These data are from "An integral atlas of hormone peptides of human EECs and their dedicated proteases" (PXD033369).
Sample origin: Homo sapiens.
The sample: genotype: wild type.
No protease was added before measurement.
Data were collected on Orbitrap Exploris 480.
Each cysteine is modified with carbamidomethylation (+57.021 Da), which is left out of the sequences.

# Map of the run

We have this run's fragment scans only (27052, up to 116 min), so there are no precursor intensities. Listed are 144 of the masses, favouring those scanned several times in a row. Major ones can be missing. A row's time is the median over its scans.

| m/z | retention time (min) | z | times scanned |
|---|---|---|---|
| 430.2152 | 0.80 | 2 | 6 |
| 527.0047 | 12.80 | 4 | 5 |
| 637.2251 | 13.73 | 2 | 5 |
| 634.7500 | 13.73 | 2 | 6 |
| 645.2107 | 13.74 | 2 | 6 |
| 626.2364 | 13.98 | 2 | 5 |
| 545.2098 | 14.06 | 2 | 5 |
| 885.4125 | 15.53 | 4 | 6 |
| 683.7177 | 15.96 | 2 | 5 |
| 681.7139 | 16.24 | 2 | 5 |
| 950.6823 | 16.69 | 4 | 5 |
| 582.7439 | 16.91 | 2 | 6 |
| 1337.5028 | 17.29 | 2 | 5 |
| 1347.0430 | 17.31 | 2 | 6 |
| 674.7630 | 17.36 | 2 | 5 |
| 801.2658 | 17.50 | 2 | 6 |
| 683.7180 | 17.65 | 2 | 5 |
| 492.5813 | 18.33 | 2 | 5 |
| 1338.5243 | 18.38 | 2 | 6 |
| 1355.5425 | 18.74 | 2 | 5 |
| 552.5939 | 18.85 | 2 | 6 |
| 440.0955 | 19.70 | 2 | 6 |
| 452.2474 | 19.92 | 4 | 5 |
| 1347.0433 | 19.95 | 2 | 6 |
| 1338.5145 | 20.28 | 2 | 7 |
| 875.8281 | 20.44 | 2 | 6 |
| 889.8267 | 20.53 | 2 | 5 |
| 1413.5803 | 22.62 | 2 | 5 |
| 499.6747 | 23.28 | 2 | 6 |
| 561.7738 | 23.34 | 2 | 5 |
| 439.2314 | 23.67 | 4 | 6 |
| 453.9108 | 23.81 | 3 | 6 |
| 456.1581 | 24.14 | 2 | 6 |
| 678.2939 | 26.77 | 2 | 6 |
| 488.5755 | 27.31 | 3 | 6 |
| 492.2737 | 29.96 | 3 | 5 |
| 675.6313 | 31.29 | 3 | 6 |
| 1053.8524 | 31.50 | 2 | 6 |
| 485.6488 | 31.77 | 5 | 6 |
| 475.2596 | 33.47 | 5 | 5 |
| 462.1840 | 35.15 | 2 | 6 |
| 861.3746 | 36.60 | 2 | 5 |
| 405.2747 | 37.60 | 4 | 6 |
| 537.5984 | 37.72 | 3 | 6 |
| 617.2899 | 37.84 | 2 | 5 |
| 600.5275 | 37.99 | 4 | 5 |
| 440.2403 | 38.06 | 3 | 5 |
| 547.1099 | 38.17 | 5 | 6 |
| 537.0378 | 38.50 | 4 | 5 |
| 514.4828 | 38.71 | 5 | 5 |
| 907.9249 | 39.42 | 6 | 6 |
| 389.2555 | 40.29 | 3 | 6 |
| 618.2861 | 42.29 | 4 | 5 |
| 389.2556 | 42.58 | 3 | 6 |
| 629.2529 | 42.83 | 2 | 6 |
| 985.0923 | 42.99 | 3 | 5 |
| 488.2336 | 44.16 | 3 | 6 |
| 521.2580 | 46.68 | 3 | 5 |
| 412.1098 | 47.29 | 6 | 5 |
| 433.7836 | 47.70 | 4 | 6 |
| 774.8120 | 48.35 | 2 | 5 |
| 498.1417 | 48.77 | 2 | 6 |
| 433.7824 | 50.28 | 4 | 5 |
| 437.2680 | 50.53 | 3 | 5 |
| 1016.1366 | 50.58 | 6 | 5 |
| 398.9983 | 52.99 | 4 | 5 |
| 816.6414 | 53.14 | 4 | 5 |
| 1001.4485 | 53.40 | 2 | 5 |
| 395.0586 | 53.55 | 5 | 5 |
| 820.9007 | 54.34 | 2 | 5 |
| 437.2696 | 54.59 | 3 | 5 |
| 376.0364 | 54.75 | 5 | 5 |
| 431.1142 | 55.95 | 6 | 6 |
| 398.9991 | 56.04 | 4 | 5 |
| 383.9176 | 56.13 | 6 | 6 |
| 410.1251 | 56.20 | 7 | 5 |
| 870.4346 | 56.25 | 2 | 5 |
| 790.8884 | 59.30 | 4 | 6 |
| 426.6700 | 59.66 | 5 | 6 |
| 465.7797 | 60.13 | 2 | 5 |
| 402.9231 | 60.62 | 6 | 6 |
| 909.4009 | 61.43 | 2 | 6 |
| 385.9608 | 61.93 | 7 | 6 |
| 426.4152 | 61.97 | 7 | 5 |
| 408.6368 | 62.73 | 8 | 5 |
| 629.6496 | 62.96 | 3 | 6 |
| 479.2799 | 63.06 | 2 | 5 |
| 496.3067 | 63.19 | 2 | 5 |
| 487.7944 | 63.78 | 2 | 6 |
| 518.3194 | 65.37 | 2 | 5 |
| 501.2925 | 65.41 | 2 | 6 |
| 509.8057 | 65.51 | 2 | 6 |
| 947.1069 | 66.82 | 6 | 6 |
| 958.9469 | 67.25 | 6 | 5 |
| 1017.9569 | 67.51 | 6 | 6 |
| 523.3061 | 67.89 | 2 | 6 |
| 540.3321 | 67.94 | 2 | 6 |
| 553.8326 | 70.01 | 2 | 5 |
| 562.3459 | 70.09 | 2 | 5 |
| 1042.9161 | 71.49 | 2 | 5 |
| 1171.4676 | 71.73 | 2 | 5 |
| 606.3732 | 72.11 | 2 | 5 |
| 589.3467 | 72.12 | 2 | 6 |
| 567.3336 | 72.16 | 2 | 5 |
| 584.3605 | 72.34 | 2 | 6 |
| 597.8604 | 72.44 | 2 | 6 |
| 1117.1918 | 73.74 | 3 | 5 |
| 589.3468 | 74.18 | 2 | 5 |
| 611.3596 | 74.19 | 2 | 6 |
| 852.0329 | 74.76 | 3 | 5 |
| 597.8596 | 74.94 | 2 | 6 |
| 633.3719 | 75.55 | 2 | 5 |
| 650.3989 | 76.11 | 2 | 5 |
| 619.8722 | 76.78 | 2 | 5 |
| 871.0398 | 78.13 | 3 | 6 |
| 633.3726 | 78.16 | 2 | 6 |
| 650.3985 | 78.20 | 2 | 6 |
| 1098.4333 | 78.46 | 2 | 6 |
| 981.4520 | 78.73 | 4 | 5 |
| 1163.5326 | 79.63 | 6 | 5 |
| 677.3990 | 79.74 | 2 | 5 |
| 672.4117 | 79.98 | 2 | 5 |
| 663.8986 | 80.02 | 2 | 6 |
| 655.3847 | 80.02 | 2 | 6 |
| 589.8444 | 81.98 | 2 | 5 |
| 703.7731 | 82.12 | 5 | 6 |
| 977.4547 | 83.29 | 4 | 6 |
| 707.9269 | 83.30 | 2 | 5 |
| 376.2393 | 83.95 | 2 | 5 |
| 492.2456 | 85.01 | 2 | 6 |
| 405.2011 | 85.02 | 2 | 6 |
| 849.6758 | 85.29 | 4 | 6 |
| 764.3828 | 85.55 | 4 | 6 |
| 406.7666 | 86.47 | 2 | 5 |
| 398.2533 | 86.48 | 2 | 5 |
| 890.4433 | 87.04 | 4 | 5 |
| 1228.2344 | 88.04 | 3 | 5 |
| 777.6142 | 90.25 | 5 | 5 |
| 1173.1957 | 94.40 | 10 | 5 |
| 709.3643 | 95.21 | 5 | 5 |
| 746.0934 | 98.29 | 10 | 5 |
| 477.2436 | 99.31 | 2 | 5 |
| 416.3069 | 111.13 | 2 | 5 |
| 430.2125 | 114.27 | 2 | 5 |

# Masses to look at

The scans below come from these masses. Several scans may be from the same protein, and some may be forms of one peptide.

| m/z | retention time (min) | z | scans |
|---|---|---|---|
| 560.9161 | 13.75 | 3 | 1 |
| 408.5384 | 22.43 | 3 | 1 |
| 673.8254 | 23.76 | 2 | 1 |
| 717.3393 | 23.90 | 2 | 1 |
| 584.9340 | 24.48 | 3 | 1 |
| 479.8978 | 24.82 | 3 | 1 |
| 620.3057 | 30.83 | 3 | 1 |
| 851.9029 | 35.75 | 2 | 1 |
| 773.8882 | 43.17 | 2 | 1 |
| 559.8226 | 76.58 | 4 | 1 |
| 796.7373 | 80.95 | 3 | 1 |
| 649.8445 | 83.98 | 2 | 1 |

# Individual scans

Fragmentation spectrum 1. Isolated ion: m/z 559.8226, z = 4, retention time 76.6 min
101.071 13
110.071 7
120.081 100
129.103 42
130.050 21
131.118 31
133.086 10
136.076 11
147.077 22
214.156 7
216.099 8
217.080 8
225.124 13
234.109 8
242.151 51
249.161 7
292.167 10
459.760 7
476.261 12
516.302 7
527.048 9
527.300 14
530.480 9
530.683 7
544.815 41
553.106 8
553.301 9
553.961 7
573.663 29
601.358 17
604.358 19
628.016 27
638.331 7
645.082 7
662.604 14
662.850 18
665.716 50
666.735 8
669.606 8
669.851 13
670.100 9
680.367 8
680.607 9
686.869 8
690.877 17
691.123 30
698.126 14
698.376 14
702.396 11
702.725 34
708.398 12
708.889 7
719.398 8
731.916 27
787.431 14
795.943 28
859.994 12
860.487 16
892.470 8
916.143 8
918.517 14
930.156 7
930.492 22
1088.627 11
Top hit: LQIYKQGGFLGLSNIKFRPG [very strong, 99%]
Annotation:
101.071  immonium Q
120.081  immonium F
136.076  immonium Y
214.156  a2
225.124  b2-NH3
242.151  b2
292.167  int(YK)
459.760  y8^2
476.261  y4
516.302  y9^2
544.815  y10^2
573.663  y16^3
601.358  y11^2
604.358  y5
628.016  y17^3
665.716  y18^3
708.398  y19^3
731.916  y14^2
787.431  y15-NH3^2
795.943  y15^2
859.994  y16^2
918.517  y8
1088.627  y10

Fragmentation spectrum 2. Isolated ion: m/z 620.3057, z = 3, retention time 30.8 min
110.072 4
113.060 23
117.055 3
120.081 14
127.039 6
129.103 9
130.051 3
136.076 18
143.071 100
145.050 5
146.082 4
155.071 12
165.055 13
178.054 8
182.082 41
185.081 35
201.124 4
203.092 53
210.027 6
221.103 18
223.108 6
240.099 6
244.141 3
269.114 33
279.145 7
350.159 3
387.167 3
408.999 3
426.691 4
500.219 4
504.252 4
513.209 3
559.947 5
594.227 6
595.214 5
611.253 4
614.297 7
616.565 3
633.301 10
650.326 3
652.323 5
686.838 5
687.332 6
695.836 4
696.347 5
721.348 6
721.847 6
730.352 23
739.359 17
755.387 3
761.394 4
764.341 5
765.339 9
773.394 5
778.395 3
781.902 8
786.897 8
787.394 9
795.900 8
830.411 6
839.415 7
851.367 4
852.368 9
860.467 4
Top hit: RSPYEKVSAGNGGSSLSY [very strong, 99%]
Annotation:
136.076  immonium Y
182.082  y1
244.141  b2
269.114  y2
504.252  b4
614.297  p-H2O^3
633.301  b5
652.323  b13^2
686.838  b14-H2O^2
687.332  b14-NH3^2
695.836  b14^2
730.352  b15-H2O^2
739.359  b15^2
761.394  b6
786.897  b16-H2O^2
787.394  b16-NH3^2
795.900  b16^2
830.411  b17-H2O^2
839.415  b17^2
860.467  b7

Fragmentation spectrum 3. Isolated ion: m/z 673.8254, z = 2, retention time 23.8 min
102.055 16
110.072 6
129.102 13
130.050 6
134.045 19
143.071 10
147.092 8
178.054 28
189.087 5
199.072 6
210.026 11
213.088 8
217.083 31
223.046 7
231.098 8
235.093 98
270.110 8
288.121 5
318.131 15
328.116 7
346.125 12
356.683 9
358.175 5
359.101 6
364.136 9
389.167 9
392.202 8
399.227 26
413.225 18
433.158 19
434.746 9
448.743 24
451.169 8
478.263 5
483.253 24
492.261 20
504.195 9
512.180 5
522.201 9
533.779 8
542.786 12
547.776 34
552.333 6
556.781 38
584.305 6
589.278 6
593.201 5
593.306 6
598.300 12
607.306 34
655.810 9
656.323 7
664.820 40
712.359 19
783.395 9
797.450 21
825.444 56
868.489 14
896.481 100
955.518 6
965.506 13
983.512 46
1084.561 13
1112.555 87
Top hit: LGPRQCIASETD [very strong, 99%]
Annotation:
102.055  immonium E
134.045  y1
213.088  int(ET-H2O)
217.083  y2-H2O
231.098  int(ET)
235.093  y2
270.110  int(ASE-H2O)
288.121  int(ASE)
318.131  int(SET)
346.125  y3-H2O
356.683  b6^2
364.136  y3
389.167  int(ASET)
413.225  b7^2
433.158  y4-H2O
448.743  b8^2
451.169  y4
483.253  b9-H2O^2
492.261  b9^2
504.195  y5-H2O
522.201  y5
547.776  b10-H2O^2
556.781  b10^2
598.300  b11-H2O^2
607.306  b11^2
664.820  p-H2O^2
712.359  b6
797.450  a7
825.444  b7
868.489  a8
896.481  b8
955.518  a9
965.506  b9-H2O
983.512  b9
1084.561  a10
1112.555  b10

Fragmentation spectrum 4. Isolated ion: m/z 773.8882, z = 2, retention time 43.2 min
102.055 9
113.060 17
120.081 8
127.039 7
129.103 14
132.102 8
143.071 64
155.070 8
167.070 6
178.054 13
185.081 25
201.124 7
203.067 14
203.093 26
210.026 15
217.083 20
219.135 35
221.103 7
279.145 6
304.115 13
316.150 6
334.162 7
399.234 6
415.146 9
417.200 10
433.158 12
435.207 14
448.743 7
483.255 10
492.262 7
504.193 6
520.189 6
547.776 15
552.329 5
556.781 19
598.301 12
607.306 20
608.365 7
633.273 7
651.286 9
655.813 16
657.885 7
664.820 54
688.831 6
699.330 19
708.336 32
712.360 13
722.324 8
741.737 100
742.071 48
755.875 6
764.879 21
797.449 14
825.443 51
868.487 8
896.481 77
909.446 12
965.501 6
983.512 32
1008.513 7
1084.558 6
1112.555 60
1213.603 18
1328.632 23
Against scan 3, the neutral mass is about 200.13 Da heavier. Recurring here: scan 3's b7, b8, b8^2, b9, b9^2, b10, b10^2 and b11^2. Shifted by that mass: scan 3's y1 to 334.162 (y3 here), y2 to 435.207 (y4 here), y4 to 651.286 (y6 here), y5 to 722.324 (y7 here).
Top hit: LGPRQCIASETDSL [strong, 90%]
Annotation:
102.055  immonium E
132.102  y1
201.124  y2-H2O
203.067  int(DS)
217.083  int(SE)
219.135  y2
304.115  int(TDS)
316.150  y3-H2O
334.162  y3
417.200  y4-H2O
433.158  int(SETD)
435.207  y4
448.743  b8^2
483.255  b9-H2O^2
492.262  b9^2
547.776  b10-H2O^2
552.329  b5
556.781  b10^2
598.301  b11-H2O^2
607.306  b11^2
633.273  y6-H2O
651.286  y6
655.813  b12-H2O^2
664.820  b12^2
688.831  y12^2
699.330  b13-H2O^2
708.336  b13^2
712.360  b6
722.324  y7
764.879  p-H2O^2
797.449  a7
825.443  b7
868.487  a8
896.481  b8
965.501  b9-H2O
983.512  b9
1084.558  a10
1112.555  b10
1213.603  b11
1328.632  b12

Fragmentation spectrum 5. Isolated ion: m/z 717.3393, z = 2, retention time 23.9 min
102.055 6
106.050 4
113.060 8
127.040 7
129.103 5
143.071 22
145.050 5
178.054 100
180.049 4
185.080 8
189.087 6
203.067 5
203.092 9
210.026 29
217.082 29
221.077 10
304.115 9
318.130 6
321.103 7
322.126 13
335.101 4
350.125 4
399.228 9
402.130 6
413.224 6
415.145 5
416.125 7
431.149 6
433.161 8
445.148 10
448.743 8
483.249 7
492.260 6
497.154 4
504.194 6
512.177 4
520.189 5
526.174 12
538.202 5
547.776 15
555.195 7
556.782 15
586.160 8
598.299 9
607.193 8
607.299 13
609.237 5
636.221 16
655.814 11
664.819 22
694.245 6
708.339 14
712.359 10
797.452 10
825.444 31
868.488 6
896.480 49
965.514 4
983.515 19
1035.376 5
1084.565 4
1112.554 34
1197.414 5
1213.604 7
Compared with scan 3, this peptide measures about 87.03 Da heavier. Shared peaks include that scan's b7^2, b8, b8^2, b9, b9^2, b10, b10^2 and b11^2. Shifted by that mass: scan 3's y1 to 221.077 (y2 here), y2 to 322.126 (y3 here), y4 to 538.202 (y5 here), y5 to 609.237 (y6 here).
Top hit: LGPRQCIASETDS [very strong, 99%]
Annotation:
102.055  immonium E
106.050  y1
189.087  int(SE-CO)
203.067  y2-H2O
217.082  int(SE)
221.077  y2
304.115  y3-H2O
318.130  int(SET)
322.126  y3
413.224  b7^2
433.161  y4-H2O
448.743  b8^2
483.249  b9-H2O^2
492.260  b9^2
520.189  y5-H2O
538.202  y5
547.776  b10-H2O^2
556.782  b10^2
598.299  b11-H2O^2
607.299  b11^2
609.237  y6
655.814  b12-H2O^2
664.819  b12^2
708.339  p-H2O^2
712.359  b6
797.452  a7
825.444  b7
868.488  a8
896.480  b8
983.515  b9
1084.565  a10
1112.554  b10
1213.604  b11

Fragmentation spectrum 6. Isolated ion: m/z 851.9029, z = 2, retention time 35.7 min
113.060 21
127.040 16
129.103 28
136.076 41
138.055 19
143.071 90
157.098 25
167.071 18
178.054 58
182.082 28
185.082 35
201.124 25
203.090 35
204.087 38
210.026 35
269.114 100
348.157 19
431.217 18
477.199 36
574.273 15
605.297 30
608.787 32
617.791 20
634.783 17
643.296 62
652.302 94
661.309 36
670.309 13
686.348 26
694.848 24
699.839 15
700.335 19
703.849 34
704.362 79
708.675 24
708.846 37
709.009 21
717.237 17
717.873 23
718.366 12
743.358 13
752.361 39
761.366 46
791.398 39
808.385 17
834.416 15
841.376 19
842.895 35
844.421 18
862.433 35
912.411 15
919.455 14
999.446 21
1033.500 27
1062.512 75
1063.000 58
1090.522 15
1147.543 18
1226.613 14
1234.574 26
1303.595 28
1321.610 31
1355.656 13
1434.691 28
Compared with scan 2, this peptide measures about 156.10 Da lighter. Shared peaks include that scan's y1 and y2. Shifted by that mass, divided by the ion's charge: scan 2's b4 to 348.157 (b3 here), b5 to 477.199 (b4 here), b6 to 605.297 (b5 here), b7 to 704.362 (b6 here), b13^2 to 574.273 (b12^2 here).
Top hit: SPYEKVSAGNGGSSLSY [very strong, 99%]
Annotation:
136.076  immonium Y
157.098  a2
182.082  y1
201.124  int(SL)
269.114  y2
348.157  b3
477.199  b4
574.273  b12^2
605.297  b5
608.787  b13-H2O^2
617.791  b13^2
652.302  y7-H2O
661.309  b14^2
670.309  y7
686.348  b6-H2O
704.362  b6
708.846  b15-H2O^2
752.361  b16-H2O^2
761.366  b16^2
791.398  b7
808.385  y16^2
841.376  y9
842.895  p-H2O^2
844.421  b8-H2O
862.433  b8
912.411  y10
919.455  b9
999.446  y11
1033.500  b10
1090.522  b11
1147.543  b12
1226.613  y13
1234.574  b13
1303.595  b14-H2O
1321.610  b14
1355.656  y14
1434.691  b15

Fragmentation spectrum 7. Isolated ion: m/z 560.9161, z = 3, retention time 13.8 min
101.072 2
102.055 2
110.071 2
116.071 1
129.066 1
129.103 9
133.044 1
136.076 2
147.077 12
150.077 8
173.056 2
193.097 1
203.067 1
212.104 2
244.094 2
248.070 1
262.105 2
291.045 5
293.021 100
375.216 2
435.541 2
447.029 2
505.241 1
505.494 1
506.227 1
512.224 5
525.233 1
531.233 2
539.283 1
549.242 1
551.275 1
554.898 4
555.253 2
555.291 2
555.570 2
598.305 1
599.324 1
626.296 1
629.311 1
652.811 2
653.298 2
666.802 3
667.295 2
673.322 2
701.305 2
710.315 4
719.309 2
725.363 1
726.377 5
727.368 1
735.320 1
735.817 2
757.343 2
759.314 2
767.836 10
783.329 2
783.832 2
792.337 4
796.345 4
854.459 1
Top hit: PNMRVQKCSCASDGA [very strong, 99%]
Annotation:
101.072  immonium Q
129.066  y2-H2O
133.044  immonium C(cam)
147.077  y2
212.104  b2
244.094  y3-H2O
262.105  y3
551.275  b9^2
598.305  b5
666.802  b11^2
701.305  b12-H2O^2
710.315  b12^2
726.377  b6
735.320  y13^2
735.817  y13^2 M+1
759.314  b13-NH3^2
767.836  b13^2
783.329  y14-H2O^2
783.832  y14-NH3^2
792.337  y14^2
796.345  b14^2
854.459  b7

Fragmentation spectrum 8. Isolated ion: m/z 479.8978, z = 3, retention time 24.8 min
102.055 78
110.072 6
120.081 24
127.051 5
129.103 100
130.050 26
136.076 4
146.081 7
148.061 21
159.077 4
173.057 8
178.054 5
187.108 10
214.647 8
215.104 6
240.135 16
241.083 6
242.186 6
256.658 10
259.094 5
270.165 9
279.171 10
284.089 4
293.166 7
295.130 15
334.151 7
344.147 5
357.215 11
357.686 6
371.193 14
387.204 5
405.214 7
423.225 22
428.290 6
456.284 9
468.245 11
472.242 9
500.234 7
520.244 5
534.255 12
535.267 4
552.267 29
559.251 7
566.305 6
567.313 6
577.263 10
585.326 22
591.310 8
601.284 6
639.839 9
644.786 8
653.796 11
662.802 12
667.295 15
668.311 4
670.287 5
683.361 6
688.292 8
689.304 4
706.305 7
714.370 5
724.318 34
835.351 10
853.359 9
Top hit: LKDVEEGDEKFE [very strong, 99%]
Annotation:
102.055  immonium E
120.081  immonium F
130.050  y1-H2O
148.061  y1
173.057  int(GD)
187.108  int(DV-CO)
215.104  int(DV)
241.083  int(EE-H2O)
242.186  b2
259.094  int(EE)
293.166  b5^2
295.130  y2
334.151  y5^2
344.147  int(DVE)
357.215  b3
357.686  b6^2
405.214  y3-H2O
423.225  y3
428.290  a4
456.284  b4
472.242  int(KDVE)
520.244  int(DEKF)
534.255  y4-H2O
552.267  y4
567.313  b5-H2O
585.326  b5
653.796  y11-H2O^2
662.802  y11^2
667.295  y5
706.305  y6-H2O
714.370  b6
724.318  y6
835.351  y7-H2O
853.359  y7

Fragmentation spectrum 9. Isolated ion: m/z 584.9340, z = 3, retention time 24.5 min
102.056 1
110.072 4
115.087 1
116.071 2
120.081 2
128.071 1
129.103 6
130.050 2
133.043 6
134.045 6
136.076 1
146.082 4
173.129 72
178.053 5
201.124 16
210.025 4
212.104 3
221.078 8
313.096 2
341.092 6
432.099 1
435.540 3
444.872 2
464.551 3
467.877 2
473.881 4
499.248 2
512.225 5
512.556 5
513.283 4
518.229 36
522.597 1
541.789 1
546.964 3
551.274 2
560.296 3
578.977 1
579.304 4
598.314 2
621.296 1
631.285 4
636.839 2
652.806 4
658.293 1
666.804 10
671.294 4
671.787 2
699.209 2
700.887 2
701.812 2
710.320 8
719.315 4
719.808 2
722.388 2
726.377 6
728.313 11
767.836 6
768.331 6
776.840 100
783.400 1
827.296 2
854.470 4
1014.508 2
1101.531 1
Top hit: SLPNMRVQKCSCASD [very strong, 99%]
Annotation:
133.043  immonium C(cam)
134.045  y1
173.129  a2
201.124  b2
212.104  int(PN)
221.078  y2
499.248  int(PNMR)
518.229  y13^3
598.314  int(PNMRV)
671.294  y11^2
699.209  y6
726.377  int(PNMRVQ)
728.313  y12^2
767.836  y13-H2O^2
768.331  y13-NH3^2
776.840  y13^2

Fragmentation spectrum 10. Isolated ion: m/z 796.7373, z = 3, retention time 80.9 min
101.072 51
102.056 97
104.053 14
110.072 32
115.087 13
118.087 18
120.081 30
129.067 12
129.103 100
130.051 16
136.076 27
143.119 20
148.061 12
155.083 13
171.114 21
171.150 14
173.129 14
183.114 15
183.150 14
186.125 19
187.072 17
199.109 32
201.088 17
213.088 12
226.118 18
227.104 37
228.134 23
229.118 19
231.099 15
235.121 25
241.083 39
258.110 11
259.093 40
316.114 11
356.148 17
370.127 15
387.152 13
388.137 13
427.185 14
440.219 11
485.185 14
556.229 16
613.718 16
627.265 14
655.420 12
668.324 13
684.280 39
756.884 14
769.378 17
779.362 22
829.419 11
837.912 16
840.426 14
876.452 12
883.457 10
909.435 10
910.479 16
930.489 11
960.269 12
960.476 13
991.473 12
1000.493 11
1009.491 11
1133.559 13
Top hit: no peptide assigned

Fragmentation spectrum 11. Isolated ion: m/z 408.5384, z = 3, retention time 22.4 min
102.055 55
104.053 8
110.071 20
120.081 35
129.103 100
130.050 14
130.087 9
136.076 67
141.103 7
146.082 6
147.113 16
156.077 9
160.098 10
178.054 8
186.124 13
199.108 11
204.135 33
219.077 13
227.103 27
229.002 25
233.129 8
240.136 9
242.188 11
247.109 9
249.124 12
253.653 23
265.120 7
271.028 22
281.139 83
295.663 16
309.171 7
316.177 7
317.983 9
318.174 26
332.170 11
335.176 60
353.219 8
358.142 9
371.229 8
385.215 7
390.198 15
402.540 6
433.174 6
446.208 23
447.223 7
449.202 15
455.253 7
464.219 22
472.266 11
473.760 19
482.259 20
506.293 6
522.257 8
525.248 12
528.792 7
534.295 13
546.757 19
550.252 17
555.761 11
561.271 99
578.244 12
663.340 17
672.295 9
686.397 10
Top hit: LKEYEPEMGK [very strong, 99%]
Annotation:
102.055  immonium E
104.053  immonium M
129.103  y1-H2O
130.087  y1-NH3
136.076  immonium Y
147.113  y1
186.124  y2-H2O
199.108  int(EP-CO)
204.135  y2
227.103  int(EP)
242.188  b2
281.139  y5^2
332.170  b5^2
335.176  y3
353.219  b3-H2O
358.142  int(PEM)
371.229  b3
402.540  p-H2O^3
446.208  y4-H2O
464.219  y4
534.295  b4
546.757  y9-H2O^2
550.252  int(KEYE)
555.761  y9^2
561.271  y5
663.340  b5

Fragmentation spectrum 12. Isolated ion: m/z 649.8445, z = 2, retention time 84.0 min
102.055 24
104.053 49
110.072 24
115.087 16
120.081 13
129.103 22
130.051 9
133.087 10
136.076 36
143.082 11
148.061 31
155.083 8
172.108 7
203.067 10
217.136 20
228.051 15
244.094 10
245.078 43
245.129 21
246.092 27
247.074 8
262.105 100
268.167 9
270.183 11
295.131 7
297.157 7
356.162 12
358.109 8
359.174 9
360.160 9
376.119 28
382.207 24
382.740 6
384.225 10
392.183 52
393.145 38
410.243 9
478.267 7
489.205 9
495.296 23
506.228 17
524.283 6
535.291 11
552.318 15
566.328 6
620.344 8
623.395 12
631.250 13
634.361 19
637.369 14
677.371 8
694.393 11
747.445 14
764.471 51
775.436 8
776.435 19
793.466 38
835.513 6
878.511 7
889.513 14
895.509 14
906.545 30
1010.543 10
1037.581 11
Top hit: AAPGLNLGVIMNE [very strong, 99%]
Annotation:
102.055  immonium E
104.053  immonium M
115.087  a2
130.051  y1-H2O
143.082  b2
148.061  y1
155.083  int(PG)
244.094  y2-H2O
245.078  y2-NH3
246.092  int(MN)
262.105  y2
268.167  int(PGL)
270.183  int(LGV)
297.157  b4
359.174  int(IMN)
376.119  y3-NH3
384.225  int(NLGV)
393.145  y3
410.243  b5
489.205  y4-NH3
495.296  int(PGLNL)
506.228  y4
524.283  b6
552.318  int(PGLNLG)
620.344  b7-NH3
637.369  b7
694.393  b8
776.435  b9-NH3
793.466  b9
889.513  b10-NH3
906.545  b10
1037.581  b11

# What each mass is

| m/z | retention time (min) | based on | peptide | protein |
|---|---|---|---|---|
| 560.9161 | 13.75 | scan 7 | PNMRVQKCSCASDGA | LEFTY1 (or a close relative) |
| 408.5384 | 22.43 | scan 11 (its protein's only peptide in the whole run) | LKEYEPEMGK | ATP2A1 (or a close relative) (rests on one peptide) |
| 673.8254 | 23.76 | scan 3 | LGPRQCIASETD | LEFTY1 |
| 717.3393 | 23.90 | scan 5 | LGPRQCIASETDS | LEFTY1 |
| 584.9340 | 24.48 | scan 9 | SLPNMRVQKCSCASD | LEFTY1 (or a close relative) |
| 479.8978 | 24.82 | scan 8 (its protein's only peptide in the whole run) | LKDVEEGDEKFE | SBDS (rests on one peptide) |
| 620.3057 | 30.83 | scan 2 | RSPYEKVSAGNGGSSLSY | MUC1 |
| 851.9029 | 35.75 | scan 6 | SPYEKVSAGNGGSSLSY | MUC1 |
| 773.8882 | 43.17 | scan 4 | LGPRQCIASETDSL | LEFTY1 |
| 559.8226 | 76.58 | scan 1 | LQIYKQGGFLGLSNIKFRPG | MUC1 |
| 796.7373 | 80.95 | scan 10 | unknown | - |
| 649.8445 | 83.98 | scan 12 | AAPGLNLGVIMNE | KRT20 (or a close relative) |

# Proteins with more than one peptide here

- Scans 1, 2 and 6: 3 peptides of Mucin-1 (MUC1, P15941). These scans cover residues 1078-1097 and 1226-1243 of its 1255 residues.
- Scans 3, 4, 5, 7 and 9: 5 peptides of Left-right determination factor 1 (LEFTY1, O75610). These scans cover residues 311-324 and 342-358 of its 366 residues. 2 of the peptides could also come from a close relative.